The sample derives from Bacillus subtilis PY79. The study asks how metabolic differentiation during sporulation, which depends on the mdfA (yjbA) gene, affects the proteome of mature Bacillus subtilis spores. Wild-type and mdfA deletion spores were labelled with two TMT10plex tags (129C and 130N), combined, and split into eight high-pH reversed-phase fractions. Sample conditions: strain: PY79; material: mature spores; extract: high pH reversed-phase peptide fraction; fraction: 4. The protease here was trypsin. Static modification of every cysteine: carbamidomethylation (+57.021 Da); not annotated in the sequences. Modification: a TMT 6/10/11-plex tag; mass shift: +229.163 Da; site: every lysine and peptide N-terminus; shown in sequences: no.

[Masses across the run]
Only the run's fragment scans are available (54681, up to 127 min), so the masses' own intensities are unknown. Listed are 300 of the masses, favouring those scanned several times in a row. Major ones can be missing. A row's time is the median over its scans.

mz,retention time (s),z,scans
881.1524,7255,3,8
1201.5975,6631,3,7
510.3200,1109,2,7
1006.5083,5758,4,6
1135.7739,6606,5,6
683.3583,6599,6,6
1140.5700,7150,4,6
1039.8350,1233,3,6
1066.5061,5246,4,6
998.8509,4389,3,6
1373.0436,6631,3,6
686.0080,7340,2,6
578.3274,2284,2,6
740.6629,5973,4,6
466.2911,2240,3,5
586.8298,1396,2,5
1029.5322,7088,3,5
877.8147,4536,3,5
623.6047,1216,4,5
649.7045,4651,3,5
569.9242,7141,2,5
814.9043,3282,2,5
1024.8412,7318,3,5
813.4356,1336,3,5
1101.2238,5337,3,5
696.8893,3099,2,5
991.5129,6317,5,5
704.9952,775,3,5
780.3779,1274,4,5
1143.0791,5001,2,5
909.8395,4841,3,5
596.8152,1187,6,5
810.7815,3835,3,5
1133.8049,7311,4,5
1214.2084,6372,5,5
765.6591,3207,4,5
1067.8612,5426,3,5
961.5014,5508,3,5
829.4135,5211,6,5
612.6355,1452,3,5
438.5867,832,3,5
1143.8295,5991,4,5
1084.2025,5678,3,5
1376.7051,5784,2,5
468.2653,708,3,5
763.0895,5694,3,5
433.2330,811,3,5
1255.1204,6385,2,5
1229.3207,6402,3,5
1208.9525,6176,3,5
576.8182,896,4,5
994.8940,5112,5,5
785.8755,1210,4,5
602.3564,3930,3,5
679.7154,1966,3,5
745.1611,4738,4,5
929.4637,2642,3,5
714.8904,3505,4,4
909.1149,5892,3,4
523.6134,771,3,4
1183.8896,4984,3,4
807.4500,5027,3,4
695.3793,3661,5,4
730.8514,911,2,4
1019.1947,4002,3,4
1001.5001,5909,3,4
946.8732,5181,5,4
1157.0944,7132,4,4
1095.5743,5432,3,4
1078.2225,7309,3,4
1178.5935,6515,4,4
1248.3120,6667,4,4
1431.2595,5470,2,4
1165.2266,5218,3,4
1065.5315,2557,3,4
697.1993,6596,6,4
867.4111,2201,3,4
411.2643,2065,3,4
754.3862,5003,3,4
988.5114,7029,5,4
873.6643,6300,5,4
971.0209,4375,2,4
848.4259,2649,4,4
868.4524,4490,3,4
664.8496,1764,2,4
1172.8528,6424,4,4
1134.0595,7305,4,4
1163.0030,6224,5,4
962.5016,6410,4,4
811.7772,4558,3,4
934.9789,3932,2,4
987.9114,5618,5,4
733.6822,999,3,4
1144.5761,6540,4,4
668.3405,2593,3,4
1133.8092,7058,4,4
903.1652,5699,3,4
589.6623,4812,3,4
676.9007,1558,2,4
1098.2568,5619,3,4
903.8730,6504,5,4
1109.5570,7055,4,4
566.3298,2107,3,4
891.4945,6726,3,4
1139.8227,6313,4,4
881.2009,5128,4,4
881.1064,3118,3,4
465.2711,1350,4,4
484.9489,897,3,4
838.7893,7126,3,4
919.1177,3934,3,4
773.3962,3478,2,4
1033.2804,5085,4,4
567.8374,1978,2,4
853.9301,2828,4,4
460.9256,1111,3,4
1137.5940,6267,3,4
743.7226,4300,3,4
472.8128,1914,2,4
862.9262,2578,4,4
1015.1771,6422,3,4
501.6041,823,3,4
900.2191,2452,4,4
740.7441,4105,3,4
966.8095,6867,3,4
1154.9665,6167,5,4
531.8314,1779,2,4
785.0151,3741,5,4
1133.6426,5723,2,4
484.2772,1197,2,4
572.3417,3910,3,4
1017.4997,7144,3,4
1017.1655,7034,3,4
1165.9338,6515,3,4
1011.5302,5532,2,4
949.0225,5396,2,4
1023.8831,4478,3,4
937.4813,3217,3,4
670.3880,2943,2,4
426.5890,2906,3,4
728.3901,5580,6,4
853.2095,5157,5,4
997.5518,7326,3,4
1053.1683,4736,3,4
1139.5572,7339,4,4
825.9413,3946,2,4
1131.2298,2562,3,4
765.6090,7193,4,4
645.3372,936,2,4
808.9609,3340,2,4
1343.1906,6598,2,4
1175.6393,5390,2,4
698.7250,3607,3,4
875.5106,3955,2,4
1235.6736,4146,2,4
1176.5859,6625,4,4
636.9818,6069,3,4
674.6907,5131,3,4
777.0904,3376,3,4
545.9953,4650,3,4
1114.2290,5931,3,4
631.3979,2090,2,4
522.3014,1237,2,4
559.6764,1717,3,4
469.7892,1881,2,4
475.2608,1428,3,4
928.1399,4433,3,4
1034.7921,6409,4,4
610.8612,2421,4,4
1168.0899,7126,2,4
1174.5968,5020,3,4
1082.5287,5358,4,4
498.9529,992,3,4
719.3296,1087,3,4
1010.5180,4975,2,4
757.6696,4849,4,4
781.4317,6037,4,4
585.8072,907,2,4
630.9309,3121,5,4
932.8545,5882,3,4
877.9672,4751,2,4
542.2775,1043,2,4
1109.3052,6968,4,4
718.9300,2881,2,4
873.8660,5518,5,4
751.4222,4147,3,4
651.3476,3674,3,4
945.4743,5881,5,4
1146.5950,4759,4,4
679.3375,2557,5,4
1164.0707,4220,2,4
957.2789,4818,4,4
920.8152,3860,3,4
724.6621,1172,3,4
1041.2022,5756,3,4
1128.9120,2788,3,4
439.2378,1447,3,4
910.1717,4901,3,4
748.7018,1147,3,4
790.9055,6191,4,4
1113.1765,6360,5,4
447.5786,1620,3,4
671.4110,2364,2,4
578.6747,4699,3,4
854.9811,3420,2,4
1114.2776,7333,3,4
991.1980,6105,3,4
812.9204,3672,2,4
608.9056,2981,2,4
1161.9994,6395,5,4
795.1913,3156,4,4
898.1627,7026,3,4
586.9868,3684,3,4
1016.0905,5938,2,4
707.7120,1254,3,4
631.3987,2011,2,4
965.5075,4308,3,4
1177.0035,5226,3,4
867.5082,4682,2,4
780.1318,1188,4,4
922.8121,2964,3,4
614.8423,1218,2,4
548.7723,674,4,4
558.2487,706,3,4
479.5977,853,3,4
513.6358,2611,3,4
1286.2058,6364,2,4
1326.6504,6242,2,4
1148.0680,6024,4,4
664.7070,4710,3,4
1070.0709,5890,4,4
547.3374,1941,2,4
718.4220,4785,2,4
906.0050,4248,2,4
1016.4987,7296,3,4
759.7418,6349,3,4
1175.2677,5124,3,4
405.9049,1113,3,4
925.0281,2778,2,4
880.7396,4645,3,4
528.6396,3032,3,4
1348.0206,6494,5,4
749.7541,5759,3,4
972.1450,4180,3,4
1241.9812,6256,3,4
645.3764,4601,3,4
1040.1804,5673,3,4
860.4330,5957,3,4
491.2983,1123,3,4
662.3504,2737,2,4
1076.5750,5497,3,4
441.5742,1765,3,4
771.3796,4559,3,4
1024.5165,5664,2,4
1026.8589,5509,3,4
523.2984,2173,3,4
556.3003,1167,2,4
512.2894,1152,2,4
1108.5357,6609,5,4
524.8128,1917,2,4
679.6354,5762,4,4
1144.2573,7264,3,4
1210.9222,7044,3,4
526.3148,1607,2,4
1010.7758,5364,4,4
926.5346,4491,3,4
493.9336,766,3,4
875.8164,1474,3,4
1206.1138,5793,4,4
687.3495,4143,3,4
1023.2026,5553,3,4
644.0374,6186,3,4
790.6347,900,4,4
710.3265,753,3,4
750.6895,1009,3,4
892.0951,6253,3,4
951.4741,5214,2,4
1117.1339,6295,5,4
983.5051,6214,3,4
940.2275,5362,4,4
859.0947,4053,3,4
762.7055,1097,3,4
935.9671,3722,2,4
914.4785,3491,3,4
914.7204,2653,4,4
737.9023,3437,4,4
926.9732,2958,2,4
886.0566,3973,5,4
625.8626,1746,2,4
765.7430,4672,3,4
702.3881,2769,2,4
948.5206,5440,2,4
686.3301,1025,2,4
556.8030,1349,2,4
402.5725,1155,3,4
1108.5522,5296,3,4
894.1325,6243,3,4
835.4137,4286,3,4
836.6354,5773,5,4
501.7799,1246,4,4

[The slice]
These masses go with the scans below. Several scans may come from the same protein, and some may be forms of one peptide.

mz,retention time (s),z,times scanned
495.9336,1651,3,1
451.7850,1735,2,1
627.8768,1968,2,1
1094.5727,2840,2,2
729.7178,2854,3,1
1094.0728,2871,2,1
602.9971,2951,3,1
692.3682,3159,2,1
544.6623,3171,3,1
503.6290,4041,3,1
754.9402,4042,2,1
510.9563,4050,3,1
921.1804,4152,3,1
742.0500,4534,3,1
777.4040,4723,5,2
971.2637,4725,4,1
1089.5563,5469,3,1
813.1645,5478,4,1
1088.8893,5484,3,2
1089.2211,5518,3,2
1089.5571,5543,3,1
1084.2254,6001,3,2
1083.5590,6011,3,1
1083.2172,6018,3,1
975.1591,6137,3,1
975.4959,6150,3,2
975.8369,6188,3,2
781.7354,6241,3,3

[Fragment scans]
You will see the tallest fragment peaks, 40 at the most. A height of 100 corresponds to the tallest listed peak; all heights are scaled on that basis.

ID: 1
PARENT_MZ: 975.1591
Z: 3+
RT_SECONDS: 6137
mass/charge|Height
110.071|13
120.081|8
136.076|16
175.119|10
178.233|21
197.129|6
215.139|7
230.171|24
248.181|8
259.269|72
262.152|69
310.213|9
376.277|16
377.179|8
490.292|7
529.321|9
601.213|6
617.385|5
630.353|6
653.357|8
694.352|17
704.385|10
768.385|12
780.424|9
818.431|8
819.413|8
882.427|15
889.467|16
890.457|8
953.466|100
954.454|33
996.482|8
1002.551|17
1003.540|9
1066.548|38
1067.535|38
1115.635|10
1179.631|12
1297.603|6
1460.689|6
Candidates, best first:
  M[Oxidation]LYDNALLLTAYTEAYQVTQNSR [0.90]
Source protein: Uncharacterized protein YyaL (yyaL, P37512)
Fragment matches: 953.466 b_6 | 262.152 y_2 | 1066.548 b_7 | 230.171 intact tag | 1002.551 b_7-CH4SO | 136.076 imm(Y) | 889.467 b_6-CH4SO | 882.427 b_5 | 1179.631 b_8 | 768.385 b_4 | 175.119 y_1 | 704.385 b_4-CH4SO | 1115.635 b_8-CH4SO | 818.431 b_5-CH4SO | 653.357 b_3 | 215.139 internal LT | 490.292 b_2 | 197.129 internal LT-H2O

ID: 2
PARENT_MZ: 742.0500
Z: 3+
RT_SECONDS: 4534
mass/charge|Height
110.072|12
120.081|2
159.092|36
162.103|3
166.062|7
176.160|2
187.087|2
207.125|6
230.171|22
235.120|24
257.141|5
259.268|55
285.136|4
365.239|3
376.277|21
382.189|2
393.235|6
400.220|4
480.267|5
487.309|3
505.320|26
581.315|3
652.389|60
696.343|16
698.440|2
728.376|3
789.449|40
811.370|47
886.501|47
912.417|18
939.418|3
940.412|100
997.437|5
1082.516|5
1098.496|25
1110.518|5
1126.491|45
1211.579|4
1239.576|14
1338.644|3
Candidates, best first:
  YSTDDEWLVPHFEK [0.99]
Source protein: Uncharacterized protein YyaL (yyaL, P37512)
Fragment matches: 940.412 b_6 | 652.389 y_3 | 886.501 y_5 | 811.370 b_5 | 1126.491 b_7 | 789.449 y_4 | 159.092 imm(W) | 505.320 y_2 | 1098.496 a_7 | 235.120 internal PH | 230.171 intact tag | 376.277 y_1 | 912.417 a_6 | 696.343 b_4 | 1239.576 b_8 | 110.072 imm(H) | 207.125 internal PH-CO | 393.235 b_1 | 480.267 b_2 | 257.141 internal HF-CO | 1211.579 a_8 | 285.136 internal HF | 581.315 b_3 | 365.239 a_1 | 487.309 y_2-H2O | 1338.644 b_9 | 382.189 internal PHF | 120.081 imm(F)

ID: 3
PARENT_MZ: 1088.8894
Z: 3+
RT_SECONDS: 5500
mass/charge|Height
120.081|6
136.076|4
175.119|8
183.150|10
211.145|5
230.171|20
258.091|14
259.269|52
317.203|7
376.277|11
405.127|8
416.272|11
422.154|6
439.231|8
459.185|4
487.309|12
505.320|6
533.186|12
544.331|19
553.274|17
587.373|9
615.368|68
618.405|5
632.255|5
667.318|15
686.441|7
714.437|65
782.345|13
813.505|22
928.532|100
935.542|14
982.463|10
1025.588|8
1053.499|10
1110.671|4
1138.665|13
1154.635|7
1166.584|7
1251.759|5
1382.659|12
Candidates, best first:
  SVAGAVVDPLLPCM[Oxidation]QVSELASLN[Deamidated]NNTYR [0.90]
  SVAGAVVDPLLPCM[Oxidation]QVSELASLNN[Deamidated]NTYR [0.05]
Same sequence; the site is what is uncertain.
Source protein: NAD kinase 2 (nadK2, O34934)
Fragment matches, taking the likeliest candidate: 928.532 b_8 | 615.368 b_5 | 714.437 b_6 | 813.505 b_7 | 230.171 intact tag | 544.331 b_4 | 553.274 y_4 | 667.318 y_5 | 258.091 internal PC | 782.345 y_6 | 1138.665 b_10 | 1382.659 y_12 | 487.309 b_3 | 533.186 internal PCM[Oxidation]Q | 416.272 b_2 | 982.463 y_8 | 1053.499 y_9 | 183.150 internal PL-CO | 587.373 a_5 | 1025.588 b_9 | 439.231 y_3 | 175.119 y_1 | 405.127 internal PCM[Oxidation] | 317.203 b_1 | 686.441 a_6 | 1166.584 y_10 | 632.255 internal PCM[Oxidation]QV | 211.145 internal PL | 1251.759 b_11 | 136.076 imm(Y) | 1110.671 a_10

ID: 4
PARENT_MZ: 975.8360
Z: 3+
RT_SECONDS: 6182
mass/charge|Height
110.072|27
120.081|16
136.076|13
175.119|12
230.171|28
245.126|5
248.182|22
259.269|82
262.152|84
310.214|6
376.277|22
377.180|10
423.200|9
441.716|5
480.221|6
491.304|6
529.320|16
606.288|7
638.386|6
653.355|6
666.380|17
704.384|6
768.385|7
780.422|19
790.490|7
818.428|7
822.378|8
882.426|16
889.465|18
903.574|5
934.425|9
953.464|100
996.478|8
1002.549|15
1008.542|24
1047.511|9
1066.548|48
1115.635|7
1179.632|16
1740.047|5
Candidates, best first:
  M[Oxidation]LYDNALLLTAYTEAYQVTQN[Deamidated]SR picked at isotope +1 [0.90]
Source protein: Uncharacterized protein YyaL (yyaL, P37512)
Fragment matches: 953.464 b_6 | 262.152 y_2 | 1066.548 b_7 | 230.171 intact tag | 889.465 b_6-CH4SO | 1179.632 b_8 | 882.426 b_5 | 1002.549 b_7-CH4SO | 136.076 imm(Y) | 175.119 y_1 | 377.180 y_3 | 996.478 y_8 | 1115.635 b_8-CH4SO | 768.385 b_4 | 818.428 b_5-CH4SO | 606.288 y_5 | 704.384 b_4-CH4SO | 653.355 b_3 | 245.126 y_2-NH3

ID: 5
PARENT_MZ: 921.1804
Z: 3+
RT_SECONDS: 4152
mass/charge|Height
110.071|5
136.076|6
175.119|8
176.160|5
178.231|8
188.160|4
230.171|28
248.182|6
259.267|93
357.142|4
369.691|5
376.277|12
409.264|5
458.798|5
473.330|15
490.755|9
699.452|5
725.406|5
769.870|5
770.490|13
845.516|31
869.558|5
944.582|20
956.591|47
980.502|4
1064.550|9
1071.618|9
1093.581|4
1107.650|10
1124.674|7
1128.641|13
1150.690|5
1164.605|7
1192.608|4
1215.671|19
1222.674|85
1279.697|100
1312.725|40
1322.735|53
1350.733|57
Candidates, best first:
  EKEVYDGAVPSGN[Deamidated]SVAAVQLLR [0.99]
Source protein: Uncharacterized protein YyaL (yyaL, P37512)
Fragment matches: 1279.697 b_7 | 1222.674 b_6 | 1350.733 b_8 | 1322.735 a_8 | 956.591 y_9 | 1312.725 y_13 | 845.516 b_3 | 230.171 intact tag | 944.582 b_4 | 1215.671 y_12 | 770.490 y_7 | 1128.641 y_11 | 1107.650 b_5 | 1071.618 y_10 | 175.119 y_1 | 136.076 imm(Y) | 699.452 y_6 | 725.406 b_9^2+ | 869.558 y_8 | 357.142 internal PSGN[Deamidated]

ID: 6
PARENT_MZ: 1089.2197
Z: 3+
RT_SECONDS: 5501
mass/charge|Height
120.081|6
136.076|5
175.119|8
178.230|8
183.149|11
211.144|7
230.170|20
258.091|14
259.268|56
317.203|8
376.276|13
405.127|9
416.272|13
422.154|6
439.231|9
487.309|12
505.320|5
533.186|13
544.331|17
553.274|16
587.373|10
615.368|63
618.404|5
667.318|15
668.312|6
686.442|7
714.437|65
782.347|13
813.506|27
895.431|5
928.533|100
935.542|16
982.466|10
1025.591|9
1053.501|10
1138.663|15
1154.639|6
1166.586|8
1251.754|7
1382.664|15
Candidates, best first:
  SVAGAVVDPLLPCM[Oxidation]QVSELASLN[Deamidated]NNTYR picked at isotope +1 [0.85]
Source protein: NAD kinase 2 (nadK2, O34934)
Fragment matches: 928.533 b_8 | 714.437 b_6 | 615.368 b_5 | 813.506 b_7 | 230.170 intact tag | 544.331 b_4 | 553.274 y_4 | 1382.664 y_12 | 1138.663 b_10 | 667.318 y_5 | 258.091 internal PC | 416.272 b_2 | 533.186 internal PCM[Oxidation]Q | 782.347 y_6 | 487.309 b_3 | 183.149 internal PL-CO | 587.373 a_5 | 982.466 y_8 | 1053.501 y_9 | 1025.591 b_9 | 439.231 y_3 | 405.127 internal PCM[Oxidation] | 175.119 y_1 | 1166.586 y_10 | 317.203 b_1 | 1251.754 b_11 | 686.442 a_6 | 211.144 internal PL | 136.076 imm(Y) | 895.431 y_7

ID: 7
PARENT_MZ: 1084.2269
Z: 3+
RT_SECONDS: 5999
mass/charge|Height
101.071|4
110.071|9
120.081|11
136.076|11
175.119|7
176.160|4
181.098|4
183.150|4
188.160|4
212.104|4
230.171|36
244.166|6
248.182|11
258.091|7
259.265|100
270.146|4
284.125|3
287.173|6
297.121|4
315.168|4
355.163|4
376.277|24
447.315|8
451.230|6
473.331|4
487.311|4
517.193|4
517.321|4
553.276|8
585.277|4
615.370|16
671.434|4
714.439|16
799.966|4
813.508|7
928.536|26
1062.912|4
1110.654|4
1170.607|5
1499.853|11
Candidates, best first:
  SVAGAVVDPLLPCMQVSELASLNNNTYR picked at isotope +3 [0.50]
  SVAGAVVDPLLPCMQVSELASLNN[Deamidated]NTYR picked at isotope +2 [0.25]
  SVAGAVVDPLLPCMQVSELASLN[Deamidated]NNTYR picked at isotope +2 [0.10]
The extra dalton could be deamidation or an isotope peak.
Source protein: NAD kinase 2 (nadK2, O34934)
Fragment matches, taking the likeliest candidate: 230.171 intact tag | 928.536 b_8 | 714.439 b_6 | 615.370 b_5 | 136.076 imm(Y) | 553.276 y_4 | 813.508 b_7 | 175.119 y_1 | 101.071 imm(Q) | 517.193 internal PCMQ | 315.168 internal QVS | 487.311 b_3

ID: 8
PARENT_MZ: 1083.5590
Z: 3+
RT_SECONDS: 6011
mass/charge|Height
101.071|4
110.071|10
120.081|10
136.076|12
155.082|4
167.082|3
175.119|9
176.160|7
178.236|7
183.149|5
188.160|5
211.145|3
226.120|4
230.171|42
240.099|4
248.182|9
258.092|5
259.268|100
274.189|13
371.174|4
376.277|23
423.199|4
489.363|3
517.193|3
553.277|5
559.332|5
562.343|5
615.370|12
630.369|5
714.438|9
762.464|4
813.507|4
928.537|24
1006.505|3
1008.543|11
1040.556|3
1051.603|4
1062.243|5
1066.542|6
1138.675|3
Candidates, best first:
  SVAGAVVDPLLPCMQVSELASLNNNTYR picked at isotope +1 [0.65]
  SVAGAVVDPLLPCMQVSELASLNN[Deamidated]NTYR [0.15]
  SVAGAVVDPLLPCMQVSELASLN[Deamidated]NNTYR [0.05]
Source protein: NAD kinase 2 (nadK2, O34934)
Fragment matches, taking the likeliest candidate: 230.171 intact tag | 928.537 b_8 | 136.076 imm(Y) | 615.370 b_5 | 714.438 b_6 | 175.119 y_1 | 553.277 y_4 | 813.507 b_7 | 101.071 imm(Q) | 1138.675 b_10

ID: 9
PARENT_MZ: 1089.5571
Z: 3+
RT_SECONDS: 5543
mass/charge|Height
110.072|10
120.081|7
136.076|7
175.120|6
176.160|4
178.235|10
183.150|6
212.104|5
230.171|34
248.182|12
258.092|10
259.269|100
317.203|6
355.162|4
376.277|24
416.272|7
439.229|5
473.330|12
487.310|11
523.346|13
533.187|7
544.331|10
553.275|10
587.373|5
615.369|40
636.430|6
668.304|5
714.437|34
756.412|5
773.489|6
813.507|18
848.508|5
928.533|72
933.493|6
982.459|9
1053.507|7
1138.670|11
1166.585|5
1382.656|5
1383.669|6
Candidates, best first:
  SVAGAVVDPLLPCM[Oxidation]QVSELASLNN[Deamidated]NTYR picked at isotope +2 [0.80]
  SVAGAVVDPLLPCM[Oxidation]QVSELASLNNN[Deamidated]TYR picked at isotope +2 [0.05]
Source protein: NAD kinase 2 (nadK2, O34934)
Fragment matches, taking the likeliest candidate: 928.533 b_8 | 615.369 b_5 | 714.437 b_6 | 230.171 intact tag | 813.507 b_7 | 487.310 b_3 | 1138.670 b_10 | 544.331 b_4 | 258.092 internal PC | 553.275 y_4 | 982.459 y_8 | 1053.507 y_9 | 136.076 imm(Y) | 416.272 b_2 | 533.187 internal PCM[Oxidation]Q | 175.120 y_1 | 1383.669 y_12 13C | 317.203 b_1 | 439.229 y_3 | 587.373 a_5 | 668.304 y_5 | 1166.585 y_10 | 1382.656 y_12

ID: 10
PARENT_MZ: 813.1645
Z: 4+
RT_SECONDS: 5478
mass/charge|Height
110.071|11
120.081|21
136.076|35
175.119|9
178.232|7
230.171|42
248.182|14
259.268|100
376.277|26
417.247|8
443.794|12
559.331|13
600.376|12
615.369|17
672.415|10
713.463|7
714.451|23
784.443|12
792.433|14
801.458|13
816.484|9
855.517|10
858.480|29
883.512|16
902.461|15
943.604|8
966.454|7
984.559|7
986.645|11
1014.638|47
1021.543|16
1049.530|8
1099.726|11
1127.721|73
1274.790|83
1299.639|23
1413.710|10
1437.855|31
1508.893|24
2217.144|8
Candidates, best first:
  SVAGAVVDPLLPCMQVSELASLNNN[Deamidated]TYR picked at isotope +1 [0.15]
  SVAGAVVDPLLPCMQVSELASLNN[Deamidated]NTYR picked at isotope +1 [0.15]
  SVAGAVVDPLLPCMQVSELASLN[Deamidated]NNTYR picked at isotope +1 [0.10]
  SVAGAVVDPLLPCMQ[Deamidated]VSELASLNNNTYR picked at isotope +1 [0.05]
Source protein: NAD kinase 2 (nadK2, O34934), if the peptide is right
Fragment matches, taking the likeliest candidate: 230.171 intact tag | 136.076 imm(Y) | 615.369 b_5 | 175.119 y_1

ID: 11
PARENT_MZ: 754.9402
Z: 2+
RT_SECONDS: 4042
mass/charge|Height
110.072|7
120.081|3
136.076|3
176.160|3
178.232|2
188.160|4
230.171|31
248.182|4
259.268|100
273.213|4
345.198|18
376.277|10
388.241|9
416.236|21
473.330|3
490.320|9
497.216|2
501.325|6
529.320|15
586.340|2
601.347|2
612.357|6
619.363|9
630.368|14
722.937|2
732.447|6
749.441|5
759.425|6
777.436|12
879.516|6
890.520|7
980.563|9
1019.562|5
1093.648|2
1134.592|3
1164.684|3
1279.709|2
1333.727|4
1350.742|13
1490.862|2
Candidates, best first:
  DAITFIENK [0.99]
Source protein: Uncharacterized protein YyaL (yyaL, P37512)
Fragment matches: 230.171 intact tag | 416.236 b_2 | 345.198 b_1 | 529.320 b_3 | 630.368 b_4 | 777.436 b_5 | 376.277 y_1 | 490.320 y_2 | 388.241 a_2 | 619.363 y_3 | 980.563 y_6 | 890.520 b_6 | 732.447 y_4 | 879.516 y_5 | 501.325 a_3 | 612.357 b_4-H2O | 759.425 b_5-H2O | 749.441 a_5 | 1019.562 b_7 | 1164.684 y_8 | 120.081 imm(F) | 601.347 y_3-H2O | 1093.648 y_7

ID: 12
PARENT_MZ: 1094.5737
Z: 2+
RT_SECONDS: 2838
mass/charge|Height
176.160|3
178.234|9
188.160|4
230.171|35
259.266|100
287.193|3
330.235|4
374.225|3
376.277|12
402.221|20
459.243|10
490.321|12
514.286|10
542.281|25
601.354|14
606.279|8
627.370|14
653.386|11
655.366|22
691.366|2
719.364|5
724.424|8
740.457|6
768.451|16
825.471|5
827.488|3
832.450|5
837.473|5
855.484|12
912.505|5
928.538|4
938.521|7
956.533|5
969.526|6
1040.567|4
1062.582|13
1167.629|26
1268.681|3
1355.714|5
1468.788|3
Candidates, best first:
  GDGM[Oxidation]IISTPTGSTAYNK picked at isotope +1 [0.99]
Source protein: NAD kinase 2 (nadK2, O34934)
Fragment matches: 230.171 intact tag | 1167.629 y_9 | 542.281 b_4-CH4SO | 655.366 b_5-CH4SO | 402.221 b_2 | 768.451 b_6-CH4SO | 376.277 y_1 | 490.321 y_2 | 855.484 b_7-CH4SO | 653.386 y_3 | 459.243 b_3 | 724.424 y_4 | 606.279 b_4 | 969.526 y_7 | 719.364 b_5 | 1355.714 y_11 | 956.533 b_8-CH4SO | 912.505 y_6 | 825.471 y_5 | 832.450 b_6 | 1468.788 y_12 | 374.225 a_2 | 1268.681 y_10 | 287.193 b_1 | 691.366 a_5

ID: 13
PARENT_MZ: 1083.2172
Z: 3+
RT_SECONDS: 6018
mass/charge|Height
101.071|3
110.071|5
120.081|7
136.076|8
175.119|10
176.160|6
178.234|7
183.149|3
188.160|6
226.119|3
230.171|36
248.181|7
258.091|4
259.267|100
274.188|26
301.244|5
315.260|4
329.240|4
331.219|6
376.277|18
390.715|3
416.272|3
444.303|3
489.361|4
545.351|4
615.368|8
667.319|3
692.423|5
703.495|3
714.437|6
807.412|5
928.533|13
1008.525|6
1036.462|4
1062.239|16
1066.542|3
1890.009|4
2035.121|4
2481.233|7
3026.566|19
Compared with scan 3, this peptide measures about 17.02 Da lighter. The peaks in common include that scan's b_2, b_5, b_6, b_8, y_1 and y_5.
Candidates, best first:
  SVAGAVVDPLLPCMQVSELASLNNNTYR [0.60]
Source protein: NAD kinase 2 (nadK2, O34934), if the peptide is right
Fragment matches: 230.171 intact tag | 928.533 b_8 | 175.119 y_1 | 615.368 b_5 | 136.076 imm(Y) | 714.437 b_6 | 416.272 b_2 | 101.071 imm(Q) | 667.319 y_5

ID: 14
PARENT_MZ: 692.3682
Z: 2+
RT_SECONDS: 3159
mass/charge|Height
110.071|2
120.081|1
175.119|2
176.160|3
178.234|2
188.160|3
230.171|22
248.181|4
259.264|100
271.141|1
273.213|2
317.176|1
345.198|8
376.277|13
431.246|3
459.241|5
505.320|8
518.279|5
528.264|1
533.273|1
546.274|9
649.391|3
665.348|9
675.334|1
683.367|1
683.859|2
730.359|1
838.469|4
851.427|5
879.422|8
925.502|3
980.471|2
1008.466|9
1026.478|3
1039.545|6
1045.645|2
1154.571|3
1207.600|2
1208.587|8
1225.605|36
Candidates, best first:
  DNSFWEK [0.99]
Source protein: NAD kinase 2 (nadK2, O34934)
Fragment matches: 230.171 intact tag | 376.277 y_1 | 546.274 b_3 | 1008.466 b_6 | 879.422 b_5 | 345.198 b_1 | 505.320 y_2 | 1039.545 y_6 | 851.427 a_5 | 518.279 a_3 | 459.241 b_2 | 838.469 y_4 | 925.502 y_5 | 431.246 a_2 | 683.859 prec-NH3^2+ | 980.471 a_6 | 683.367 prec-H2O^2+ | 675.334 b_4-H2O | 528.264 b_3-H2O | 120.081 imm(F)

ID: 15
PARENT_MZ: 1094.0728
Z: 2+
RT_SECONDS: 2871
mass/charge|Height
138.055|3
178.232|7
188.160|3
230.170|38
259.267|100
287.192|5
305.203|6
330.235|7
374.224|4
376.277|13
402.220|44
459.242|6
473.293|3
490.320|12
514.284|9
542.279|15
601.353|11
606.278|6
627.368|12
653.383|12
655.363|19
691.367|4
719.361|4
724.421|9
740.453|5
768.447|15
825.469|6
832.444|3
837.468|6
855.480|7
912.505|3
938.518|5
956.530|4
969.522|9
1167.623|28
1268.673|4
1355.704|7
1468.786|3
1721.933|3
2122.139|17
Candidates, best first:
  GDGM[Oxidation]IISTPTGSTAYNK [0.99]
Source protein: NAD kinase 2 (nadK2, O34934)
Fragment matches: 402.220 b_2 | 230.170 intact tag | 1167.623 y_9 | 655.363 b_5-CH4SO | 768.447 b_6-CH4SO | 542.279 b_4-CH4SO | 376.277 y_1 | 653.383 y_3 | 490.320 y_2 | 969.522 y_7 | 724.421 y_4 | 1355.704 y_11 | 855.480 b_7-CH4SO | 606.278 b_4 | 825.469 y_5 | 459.242 b_3 | 287.192 b_1 | 956.530 b_8-CH4SO | 691.367 a_5 | 1268.673 y_10 | 719.361 b_5 | 374.224 a_2 | 473.293 y_2-NH3 | 832.444 b_6 | 912.505 y_6 | 1721.933 y_15-CH4SO | 1468.786 y_12

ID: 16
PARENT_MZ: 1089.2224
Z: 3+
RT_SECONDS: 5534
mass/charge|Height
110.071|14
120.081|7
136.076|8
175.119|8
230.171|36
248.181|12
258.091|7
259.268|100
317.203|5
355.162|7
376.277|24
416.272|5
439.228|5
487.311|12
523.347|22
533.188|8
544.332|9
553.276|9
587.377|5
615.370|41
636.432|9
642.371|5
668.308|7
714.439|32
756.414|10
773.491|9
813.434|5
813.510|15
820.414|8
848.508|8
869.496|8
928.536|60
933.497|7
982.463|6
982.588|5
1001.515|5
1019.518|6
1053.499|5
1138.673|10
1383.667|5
Candidates, best first:
  SVAGAVVDPLLPCM[Oxidation]QVSELASLNN[Deamidated]NTYR picked at isotope +1 [0.90]
Source protein: NAD kinase 2 (nadK2, O34934)
Fragment matches: 928.536 b_8 | 615.370 b_5 | 230.171 intact tag | 714.439 b_6 | 813.510 b_7 | 487.311 b_3 | 1138.673 b_10 | 553.276 y_4 | 544.332 b_4 | 533.188 internal PCM[Oxidation]Q | 175.119 y_1 | 136.076 imm(Y) | 258.091 internal PC | 668.308 y_5 | 982.463 y_8 | 416.272 b_2 | 317.203 b_1 | 439.228 y_3 | 587.377 a_5 | 1053.499 y_9

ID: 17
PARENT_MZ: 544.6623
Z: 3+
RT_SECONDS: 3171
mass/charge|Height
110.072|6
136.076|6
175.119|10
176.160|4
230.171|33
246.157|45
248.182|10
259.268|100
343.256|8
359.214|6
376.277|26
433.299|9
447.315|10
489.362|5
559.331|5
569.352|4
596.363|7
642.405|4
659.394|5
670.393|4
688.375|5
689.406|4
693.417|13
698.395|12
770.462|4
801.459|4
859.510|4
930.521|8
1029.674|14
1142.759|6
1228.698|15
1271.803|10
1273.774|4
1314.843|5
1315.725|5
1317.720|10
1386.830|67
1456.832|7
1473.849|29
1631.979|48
Candidates, best first:
  ELSLKLEDAR [0.99]
Source protein: Uncharacterized protein YyaL (yyaL, P37512)
Fragment matches: 1386.830 b_8 | 1631.979 prec | 246.157 y_2 | 230.171 intact tag | 1029.674 b_5 | 175.119 y_1 | 1271.803 b_7 | 1142.759 b_6 | 359.214 b_1 | 559.331 b_3 | 1273.774 y_9

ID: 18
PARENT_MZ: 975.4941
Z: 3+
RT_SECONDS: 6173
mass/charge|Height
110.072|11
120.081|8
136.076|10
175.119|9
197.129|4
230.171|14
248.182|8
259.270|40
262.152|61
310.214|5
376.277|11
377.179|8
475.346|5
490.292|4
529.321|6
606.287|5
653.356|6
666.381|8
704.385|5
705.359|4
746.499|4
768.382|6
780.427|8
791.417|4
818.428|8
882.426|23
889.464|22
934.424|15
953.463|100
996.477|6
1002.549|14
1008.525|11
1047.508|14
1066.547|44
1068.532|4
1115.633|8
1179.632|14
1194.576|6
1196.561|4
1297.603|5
Relative to scan 1, the neutral mass is about 1.01 Da heavier. Recurring here: that scan's b_3, b_4, b_5, b_6, b_7, b_8, y_1 and y_2.
Candidates, best first:
  M[Oxidation]LYDNALLLTAYTEAYQVTQN[Deamidated]SR [0.99]
Source protein: Uncharacterized protein YyaL (yyaL, P37512)
Fragment matches: 953.463 b_6 | 262.152 y_2 | 1066.547 b_7 | 882.426 b_5 | 889.464 b_6-CH4SO | 230.171 intact tag | 1179.632 b_8 | 1002.549 b_7-CH4SO | 136.076 imm(Y) | 175.119 y_1 | 1115.633 b_8-CH4SO | 818.428 b_5-CH4SO | 377.179 y_3 | 653.356 b_3 | 768.382 b_4 | 996.477 y_8 | 606.287 y_5 | 1297.603 y_11 | 704.385 b_4-CH4SO | 490.292 b_2 | 1196.561 y_10 | 705.359 y_6

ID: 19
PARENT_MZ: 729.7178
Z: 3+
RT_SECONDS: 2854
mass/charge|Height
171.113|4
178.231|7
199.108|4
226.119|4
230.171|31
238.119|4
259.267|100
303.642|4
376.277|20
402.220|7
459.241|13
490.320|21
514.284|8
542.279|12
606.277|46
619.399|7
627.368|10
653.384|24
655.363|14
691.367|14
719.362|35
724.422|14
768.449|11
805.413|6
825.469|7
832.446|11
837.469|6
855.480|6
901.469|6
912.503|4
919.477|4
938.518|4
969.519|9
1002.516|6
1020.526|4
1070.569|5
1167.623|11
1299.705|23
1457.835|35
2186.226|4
The same neutral mass as scan 15, at another charge and at about the same time. Shared peaks include scan 15's y_1, y_2, y_3, y_4, y_5, y_6, y_7 and y_9.
Candidates, best first:
  GDGM[Oxidation]IISTPTGSTAYNK [0.99]
Source protein: NAD kinase 2 (nadK2, O34934)
Fragment matches: 606.277 b_4 | 719.362 b_5 | 230.171 intact tag | 653.384 y_3 | 490.320 y_2 | 376.277 y_1 | 655.363 b_5-CH4SO | 724.422 y_4 | 691.367 a_5 | 459.241 b_3 | 542.279 b_4-CH4SO | 768.449 b_6-CH4SO | 1167.623 y_9 | 832.446 b_6 | 969.519 y_7 | 825.469 y_5 | 402.220 b_2 | 1002.516 b_8-H2O | 855.480 b_7-CH4SO | 901.469 b_7-H2O | 1070.569 y_8 | 1020.526 b_8 | 912.503 y_6 | 919.477 b_7 | 171.113 internal TP-CO | 199.108 internal TP

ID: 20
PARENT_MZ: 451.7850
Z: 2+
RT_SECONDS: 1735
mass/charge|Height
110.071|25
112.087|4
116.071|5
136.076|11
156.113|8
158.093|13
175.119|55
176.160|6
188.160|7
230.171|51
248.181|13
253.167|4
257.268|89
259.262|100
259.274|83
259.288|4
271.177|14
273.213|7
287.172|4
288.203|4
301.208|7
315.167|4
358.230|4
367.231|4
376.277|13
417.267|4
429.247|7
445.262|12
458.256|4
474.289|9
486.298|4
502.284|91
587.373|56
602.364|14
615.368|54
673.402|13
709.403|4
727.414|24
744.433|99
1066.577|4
Candidates, best first:
  AGSGILR [0.98]
Source protein: Uncharacterized membrane protein YezF (yezF, C0H3X3)
Fragment matches: 502.284 b_4 | 587.373 a_5 | 175.119 y_1 | 615.368 b_5 | 230.171 intact tag | 271.177 y_2-NH3 | 602.364 y_6 | 158.093 y_1-NH3 | 445.262 b_3 | 474.289 a_4 | 301.208 b_1 | 273.213 a_1 | 358.230 b_2 | 112.087 imm(R-NH3) | 288.203 y_2 | 417.267 a_3 | 315.167 internal GSGI

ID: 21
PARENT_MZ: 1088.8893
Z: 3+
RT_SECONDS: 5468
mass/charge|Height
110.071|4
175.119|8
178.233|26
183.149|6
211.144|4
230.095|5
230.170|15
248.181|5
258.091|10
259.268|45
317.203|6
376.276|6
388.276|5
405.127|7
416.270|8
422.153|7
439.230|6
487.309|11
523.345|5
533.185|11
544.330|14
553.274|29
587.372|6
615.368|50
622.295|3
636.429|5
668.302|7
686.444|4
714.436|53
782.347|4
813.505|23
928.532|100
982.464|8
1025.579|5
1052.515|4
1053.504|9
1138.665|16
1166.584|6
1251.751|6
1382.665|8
The same precursor as scan 3. A modification may sit on another residue here, which would move the fragments between the two sites. Shared peaks include that scan's y_1, y_3, y_4, y_6, y_8, y_9, y_10 and y_12.
Candidates, best first:
  SVAGAVVDPLLPCM[Oxidation]QVSELASLNN[Deamidated]NTYR [0.95]
Source protein: NAD kinase 2 (nadK2, O34934)
Fragment matches: 928.532 b_8 | 714.436 b_6 | 615.368 b_5 | 553.274 y_4 | 813.505 b_7 | 1138.665 b_10 | 230.170 intact tag | 544.330 b_4 | 533.185 internal PCM[Oxidation]Q | 487.309 b_3 | 258.091 internal PC | 1053.504 y_9 | 982.464 y_8 | 416.270 b_2 | 175.119 y_1 | 1382.665 y_12 | 405.127 internal PCM[Oxidation] | 668.302 y_5 | 183.149 internal PL-CO | 587.372 a_5 | 1251.751 b_11 | 1166.584 y_10 | 439.230 y_3 | 317.203 b_1 | 230.095 internal PC-CO | 1025.579 b_9 | 388.276 a_2 | 782.347 y_6 | 211.144 internal PL | 686.444 a_6

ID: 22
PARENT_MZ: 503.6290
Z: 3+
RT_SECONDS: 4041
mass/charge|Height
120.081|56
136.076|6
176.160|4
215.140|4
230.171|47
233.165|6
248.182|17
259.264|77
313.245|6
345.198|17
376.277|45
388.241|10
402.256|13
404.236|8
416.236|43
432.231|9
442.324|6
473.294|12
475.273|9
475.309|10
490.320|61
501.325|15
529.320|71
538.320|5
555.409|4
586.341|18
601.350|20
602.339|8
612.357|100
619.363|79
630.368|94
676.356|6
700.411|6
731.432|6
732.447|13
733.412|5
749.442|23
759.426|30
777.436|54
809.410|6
The same neutral mass as scan 11, at another charge and at about the same time. Shared peaks include scan 11's b_2, b_3, b_4, b_5, y_1, y_2, y_3 and y_4.
Candidates, best first:
  DAITFIENK [0.99]
Source protein: Uncharacterized protein YyaL (yyaL, P37512)
Fragment matches: 612.357 b_4-H2O | 630.368 b_4 | 619.363 y_3 | 529.320 b_3 | 490.320 y_2 | 120.081 imm(F) | 777.436 b_5 | 230.171 intact tag | 376.277 y_1 | 416.236 b_2 | 759.426 b_5-H2O | 749.442 a_5 | 601.350 y_3-H2O | 345.198 b_1 | 501.325 a_3 | 732.447 y_4 | 473.294 y_2-NH3 | 388.241 a_2 | 602.339 y_3-NH3 | 538.320 y_7-H2O^2+ | 215.140 internal IT

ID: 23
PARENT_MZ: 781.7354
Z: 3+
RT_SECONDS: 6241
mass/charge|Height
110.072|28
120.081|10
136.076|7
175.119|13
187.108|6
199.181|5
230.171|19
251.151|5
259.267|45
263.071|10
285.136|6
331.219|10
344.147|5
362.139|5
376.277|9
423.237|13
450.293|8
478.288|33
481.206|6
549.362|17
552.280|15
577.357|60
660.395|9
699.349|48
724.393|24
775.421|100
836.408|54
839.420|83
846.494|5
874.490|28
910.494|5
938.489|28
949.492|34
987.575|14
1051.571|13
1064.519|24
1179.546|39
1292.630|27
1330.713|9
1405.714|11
Candidates, best first:
  TFVM[Oxidation]DVLIDDLHFETFR [0.99]
Source protein: NAD kinase 2 (nadK2, O34934)
Fragment matches: 775.421 b_5-CH4SO | 839.420 b_5 | 577.357 b_3 | 836.408 y_6 | 699.349 y_5 | 1179.546 y_9 | 949.492 y_7 | 478.288 b_2 | 874.490 b_6-CH4SO | 110.072 imm(H) | 938.489 b_6 | 1292.630 y_10 | 724.393 b_4 | 1064.519 y_8 | 230.171 intact tag | 549.362 a_3 | 552.280 y_4 | 987.575 b_7-CH4SO | 175.119 y_1 | 1051.571 b_7 | 423.237 y_3 | 1405.714 y_11 | 120.081 imm(F) | 331.219 b_1 | 263.071 internal M[Oxidation]D | 660.395 b_4-CH4SO | 1330.713 b_10-CH4SO | 450.293 a_2 | 481.206 internal DDLH | 285.136 internal HF | 910.494 a_6 | 251.151 internal LH | 344.147 internal IDD | 362.139 internal VM[Oxidation]D

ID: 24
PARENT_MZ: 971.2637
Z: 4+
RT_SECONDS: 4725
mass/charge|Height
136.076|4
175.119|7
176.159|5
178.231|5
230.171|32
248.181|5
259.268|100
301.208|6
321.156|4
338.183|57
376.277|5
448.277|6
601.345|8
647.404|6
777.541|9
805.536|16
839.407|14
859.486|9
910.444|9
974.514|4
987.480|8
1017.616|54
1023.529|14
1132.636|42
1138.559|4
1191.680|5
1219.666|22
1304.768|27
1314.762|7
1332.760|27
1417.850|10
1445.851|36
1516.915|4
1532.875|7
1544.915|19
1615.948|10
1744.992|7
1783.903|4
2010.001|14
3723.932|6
Candidates, best first:
  AFKPN[Deamidated]DSILVAEQPEQCKDIAPFAADYR [0.98]
Source protein: Uncharacterized protein YyaL (yyaL, P37512)
Fragment matches: 338.183 y_2 | 1017.616 b_5 | 1132.636 b_6 | 1445.851 b_9 | 230.171 intact tag | 1332.760 b_8 | 1304.768 a_8 | 1219.666 b_7 | 1544.915 b_10 | 805.536 b_3 | 2010.001 y_15 | 1023.529 y_9 | 839.407 y_7 | 1417.850 a_9 | 1615.948 b_11 | 777.541 a_3 | 910.444 y_8 | 987.480 internal PEQCKD | 175.119 y_1 | 1744.992 b_12 | 301.208 b_1 | 448.277 b_2 | 1191.680 a_7 | 321.156 y_2-NH3 | 1783.903 y_13 | 136.076 imm(Y) | 1138.559 y_10 | 1516.915 a_10

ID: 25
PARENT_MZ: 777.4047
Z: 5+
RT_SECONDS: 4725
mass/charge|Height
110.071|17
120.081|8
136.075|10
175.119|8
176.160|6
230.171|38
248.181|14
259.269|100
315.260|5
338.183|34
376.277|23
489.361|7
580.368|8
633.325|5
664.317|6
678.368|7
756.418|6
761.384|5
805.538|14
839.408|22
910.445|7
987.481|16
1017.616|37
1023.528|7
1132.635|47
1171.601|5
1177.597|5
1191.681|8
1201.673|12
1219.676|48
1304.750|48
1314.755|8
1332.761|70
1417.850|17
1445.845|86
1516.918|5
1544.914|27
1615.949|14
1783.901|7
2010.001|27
Candidates, best first:
  AFKPN[Deamidated]DSILVAEQPEQCKDIAPFAADYR picked at isotope +1 [0.55]
  AFKPN[Deamidated]DSILVAEQ[Deamidated]PEQCKDIAPFAADYR [0.30]
The extra dalton could be deamidation or an isotope peak.
Source protein: Uncharacterized protein YyaL (yyaL, P37512)
Fragment matches, taking the likeliest candidate: 1445.845 b_9 | 1332.761 b_8 | 1219.676 b_7 | 1132.635 b_6 | 230.171 intact tag | 1017.616 b_5 | 338.183 y_2 | 1544.914 b_10 | 2010.001 y_15 | 839.408 y_7 | 1417.850 a_9 | 987.481 internal PEQCKD | 1615.949 b_11 | 805.538 b_3 | 1201.673 b_7-H2O | 136.075 imm(Y) | 120.081 imm(F) | 175.119 y_1 | 1191.681 a_7 | 1314.755 b_8-H2O | 1783.901 y_13 | 1023.528 y_9 | 910.445 y_8 | 633.325 internal CKD | 761.384 internal QCKD | 1516.918 a_10

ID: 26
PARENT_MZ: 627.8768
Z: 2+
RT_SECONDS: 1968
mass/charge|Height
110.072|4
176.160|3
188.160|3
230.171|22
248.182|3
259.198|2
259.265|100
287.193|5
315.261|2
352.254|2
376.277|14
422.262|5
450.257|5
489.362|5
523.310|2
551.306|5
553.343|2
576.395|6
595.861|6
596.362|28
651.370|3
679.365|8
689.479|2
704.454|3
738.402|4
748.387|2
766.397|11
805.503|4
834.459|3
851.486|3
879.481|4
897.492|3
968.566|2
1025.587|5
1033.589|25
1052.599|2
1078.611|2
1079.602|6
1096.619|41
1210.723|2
Candidates, best first:
  GYTQSIK [0.99]
Source protein: Sensor histidine kinase CssS (cssS, O32193)
Fragment matches: 230.171 intact tag | 376.277 y_1 | 766.397 b_5 | 679.365 b_4 | 576.395 y_3 | 489.362 y_2 | 450.257 b_2 | 287.193 b_1 | 422.262 a_2 | 551.306 b_3 | 879.481 b_6 | 805.503 y_5 | 738.402 a_5 | 651.370 a_4 | 851.486 a_6 | 704.454 y_4 | 968.566 y_6 | 259.198 a_1 | 523.310 a_3 | 748.387 b_5-H2O

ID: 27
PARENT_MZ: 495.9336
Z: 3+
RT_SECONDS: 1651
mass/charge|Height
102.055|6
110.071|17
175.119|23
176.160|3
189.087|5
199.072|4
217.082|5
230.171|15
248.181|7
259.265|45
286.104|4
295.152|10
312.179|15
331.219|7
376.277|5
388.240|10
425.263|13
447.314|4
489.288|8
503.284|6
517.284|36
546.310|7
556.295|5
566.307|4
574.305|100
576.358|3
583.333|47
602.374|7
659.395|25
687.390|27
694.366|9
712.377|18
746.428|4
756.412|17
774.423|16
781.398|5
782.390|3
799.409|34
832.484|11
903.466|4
Candidates, best first:
  TGEGLSESAIHR [0.99]
Source protein: Uncharacterized protein YyaL (yyaL, P37512)
Fragment matches: 574.305 b_4 | 583.333 y_5 | 517.284 b_3 | 799.409 y_7 | 687.390 b_5 | 659.395 a_5 | 175.119 y_1 | 712.377 y_6 | 110.071 imm(H) | 756.412 b_6-H2O | 774.423 b_6 | 230.171 intact tag | 312.179 y_2 | 425.263 y_3 | 388.240 b_2 | 295.152 y_2-NH3 | 694.366 y_6-H2O | 489.288 a_3 | 546.310 a_4 | 331.219 b_1 | 102.055 imm(E) | 189.087 internal SE-CO | 217.082 internal SE | 781.398 y_7-H2O | 556.295 b_4-H2O | 566.307 y_5-NH3 | 903.466 b_7 | 746.428 a_6 | 199.072 internal SE-H2O

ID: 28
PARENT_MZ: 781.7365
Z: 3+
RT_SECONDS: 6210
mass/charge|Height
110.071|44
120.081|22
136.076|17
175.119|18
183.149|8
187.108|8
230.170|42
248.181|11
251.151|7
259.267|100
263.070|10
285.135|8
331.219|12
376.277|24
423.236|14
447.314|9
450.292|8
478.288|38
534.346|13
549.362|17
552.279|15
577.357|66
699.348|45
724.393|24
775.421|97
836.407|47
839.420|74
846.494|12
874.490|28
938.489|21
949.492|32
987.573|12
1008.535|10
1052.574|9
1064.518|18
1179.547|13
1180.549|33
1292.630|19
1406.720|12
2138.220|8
The same precursor as scan 23. The peaks in common include that scan's y_3, y_4, y_5, y_6, y_7, y_8, y_9 and y_10.
Candidates, best first:
  TFVM[Oxidation]DVLIDDLHFETFR [0.99]
Source protein: NAD kinase 2 (nadK2, O34934)
Fragment matches: 775.421 b_5-CH4SO | 839.420 b_5 | 577.357 b_3 | 836.407 y_6 | 699.348 y_5 | 110.071 imm(H) | 230.170 intact tag | 478.288 b_2 | 949.492 y_7 | 874.490 b_6-CH4SO | 724.393 b_4 | 120.081 imm(F) | 938.489 b_6 | 1292.630 y_10 | 175.119 y_1 | 1064.518 y_8 | 549.362 a_3 | 552.279 y_4 | 423.236 y_3 | 1179.547 y_9 | 331.219 b_1 | 987.573 b_7-CH4SO | 263.070 internal M[Oxidation]D | 450.292 a_2 | 285.135 internal HF | 251.151 internal LH

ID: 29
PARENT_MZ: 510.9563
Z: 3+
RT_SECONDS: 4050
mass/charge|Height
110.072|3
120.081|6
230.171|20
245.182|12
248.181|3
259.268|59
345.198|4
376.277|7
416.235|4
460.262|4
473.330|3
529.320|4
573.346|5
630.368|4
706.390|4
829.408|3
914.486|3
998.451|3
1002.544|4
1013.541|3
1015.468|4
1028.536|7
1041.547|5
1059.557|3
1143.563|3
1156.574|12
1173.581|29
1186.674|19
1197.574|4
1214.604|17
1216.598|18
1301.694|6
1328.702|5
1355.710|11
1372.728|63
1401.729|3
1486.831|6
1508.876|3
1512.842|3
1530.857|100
Candidates, best first:
  DAITFIENK and a sodium ion in place of a proton (+21.982 Da), position not fixed by the fragments [0.40]
Source protein: Uncharacterized protein YyaL (yyaL, P37512), if the peptide is right
Fragment matches: 1530.857 prec | 230.171 intact tag | 1186.674 y_8 | 376.277 y_1 | 120.081 imm(F) | 1041.547 b_7 | 345.198 b_1 | 416.235 b_2 | 529.320 b_3 | 1002.544 y_6 | 630.368 b_4

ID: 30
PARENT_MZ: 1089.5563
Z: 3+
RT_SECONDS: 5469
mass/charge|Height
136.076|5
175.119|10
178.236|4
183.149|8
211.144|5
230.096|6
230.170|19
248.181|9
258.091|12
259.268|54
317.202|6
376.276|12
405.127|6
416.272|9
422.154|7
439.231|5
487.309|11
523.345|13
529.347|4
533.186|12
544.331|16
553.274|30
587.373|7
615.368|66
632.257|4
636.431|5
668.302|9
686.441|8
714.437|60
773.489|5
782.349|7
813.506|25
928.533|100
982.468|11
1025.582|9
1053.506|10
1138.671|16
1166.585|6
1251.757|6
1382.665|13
Candidates, best first:
  SVAGAVVDPLLPCM[Oxidation]QVSELASLNN[Deamidated]NTYR picked at isotope +2 [0.85]
Source protein: NAD kinase 2 (nadK2, O34934)
Fragment matches: 928.533 b_8 | 615.368 b_5 | 714.437 b_6 | 553.274 y_4 | 813.506 b_7 | 230.170 intact tag | 544.331 b_4 | 1138.671 b_10 | 1382.665 y_12 | 258.091 internal PC | 533.186 internal PCM[Oxidation]Q | 982.468 y_8 | 487.309 b_3 | 1053.506 y_9 | 175.119 y_1 | 416.272 b_2 | 1025.582 b_9 | 668.302 y_5 | 183.149 internal PL-CO | 686.441 a_6 | 587.373 a_5 | 782.349 y_6 | 1166.585 y_10 | 405.127 internal PCM[Oxidation] | 317.202 b_1 | 230.096 internal PC-CO | 1251.757 b_11 | 136.076 imm(Y) | 439.231 y_3 | 211.144 internal PL | 632.257 internal PCM[Oxidation]QV

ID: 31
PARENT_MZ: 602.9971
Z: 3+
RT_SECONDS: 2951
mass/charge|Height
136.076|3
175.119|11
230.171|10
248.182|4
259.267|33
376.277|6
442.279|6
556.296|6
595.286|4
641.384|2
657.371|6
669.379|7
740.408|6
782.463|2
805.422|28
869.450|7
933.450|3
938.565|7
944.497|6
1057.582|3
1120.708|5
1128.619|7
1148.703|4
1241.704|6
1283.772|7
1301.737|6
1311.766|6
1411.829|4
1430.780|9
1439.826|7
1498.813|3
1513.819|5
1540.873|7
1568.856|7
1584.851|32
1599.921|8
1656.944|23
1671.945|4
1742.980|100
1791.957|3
Candidates, best first:
  M[Oxidation]ENLLRPIYQER [0.90]
Source protein: Uncharacterized protein YgxA (ygxA, Q04385)
Fragment matches: 805.422 y_6 | 175.119 y_1 | 230.171 intact tag | 1430.780 y_11 | 669.379 b_4-CH4SO | 1439.826 b_10-CH4SO | 938.565 b_6-CH4SO | 944.497 y_7-NH3 | 1301.737 y_10 | 556.296 b_3-CH4SO | 1311.766 b_9-CH4SO | 1148.703 b_8-CH4SO | 595.286 y_4 | 1057.582 y_8-NH3 | 136.076 imm(Y) | 782.463 b_5-CH4SO

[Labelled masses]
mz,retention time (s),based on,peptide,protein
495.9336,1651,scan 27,TGEGLSESAIHR,yyaL
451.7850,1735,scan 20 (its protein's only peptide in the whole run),AGSGILR,yezF (rests on one peptide)
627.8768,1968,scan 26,GYTQSIK,cssS
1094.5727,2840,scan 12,GDGM[Oxidation]IISTPTGSTAYNK picked at isotope +1,nadK2
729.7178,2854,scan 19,GDGM[Oxidation]IISTPTGSTAYNK,nadK2
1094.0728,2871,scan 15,GDGM[Oxidation]IISTPTGSTAYNK,nadK2
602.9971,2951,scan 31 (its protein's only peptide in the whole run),M[Oxidation]ENLLRPIYQER,ygxA (rests on one peptide)
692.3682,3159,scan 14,DNSFWEK,nadK2
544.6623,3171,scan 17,ELSLKLEDAR,yyaL
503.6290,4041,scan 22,DAITFIENK,yyaL
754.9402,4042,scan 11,DAITFIENK,yyaL
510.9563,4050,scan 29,DAITFIENK + a sodium ion in place of a proton (+21.982 Da) (site open) (only a guess),"yyaL, if the peptide is right"
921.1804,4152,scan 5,EKEVYDGAVPSGN[Deamidated]SVAAVQLLR,yyaL
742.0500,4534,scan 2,YSTDDEWLVPHFEK,yyaL
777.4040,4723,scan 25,AFKPN[Deamidated]DSILVAEQPEQCKDIAPFAADYR picked at isotope +1 (uncertain),yyaL
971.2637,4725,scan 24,AFKPN[Deamidated]DSILVAEQPEQCKDIAPFAADYR,yyaL
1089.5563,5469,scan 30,SVAGAVVDPLLPCM[Oxidation]QVSELASLNN[Deamidated]NTYR picked at isotope +2,nadK2
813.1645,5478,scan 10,SVAGAVVDPLLPCMQVSELASLNNN[Deamidated]TYR picked at isotope +1 (only a guess),"nadK2, if the peptide is right"
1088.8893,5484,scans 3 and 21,SVAGAVVDPLLPCM[Oxidation]QVSELASLNN[Deamidated]NTYR,nadK2
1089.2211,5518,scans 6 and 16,SVAGAVVDPLLPCM[Oxidation]QVSELASLNN[Deamidated]NTYR picked at isotope +1,nadK2
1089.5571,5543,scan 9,SVAGAVVDPLLPCM[Oxidation]QVSELASLNN[Deamidated]NTYR picked at isotope +2 (uncertain),nadK2
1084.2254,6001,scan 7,SVAGAVVDPLLPCMQVSELASLNNNTYR picked at isotope +3 (uncertain),nadK2
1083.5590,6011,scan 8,SVAGAVVDPLLPCMQVSELASLNNNTYR picked at isotope +1 (modification uncertain),nadK2
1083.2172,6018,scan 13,SVAGAVVDPLLPCMQVSELASLNNNTYR (uncertain),"nadK2, if the peptide is right"
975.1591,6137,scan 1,M[Oxidation]LYDNALLLTAYTEAYQVTQNSR,yyaL
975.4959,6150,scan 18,M[Oxidation]LYDNALLLTAYTEAYQVTQN[Deamidated]SR,yyaL
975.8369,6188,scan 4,M[Oxidation]LYDNALLLTAYTEAYQVTQN[Deamidated]SR picked at isotope +1,yyaL
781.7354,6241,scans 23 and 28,TFVM[Oxidation]DVLIDDLHFETFR,nadK2

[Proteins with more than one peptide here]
- Scans 1, 2, 4, 5, 11, 17, 18, 22, 24, 25 and 27: 7 peptides of Uncharacterized protein YyaL (yyaL, P37512). These scans cover residues 176-187, 257-293, 389-398, 447-455, 536-557 and 627-654 of its 689 residues. Scan 29 may belong here too.
- Scans 3, 6, 7, 8, 9, 12, 14, 15, 16, 19, 21, 23, 28 and 30: 4 peptides of NAD kinase 2 (nadK2, O34934). These scans cover residues 135-196 and 255-261 of its 267 residues. Scans 10 and 13 may belong here too.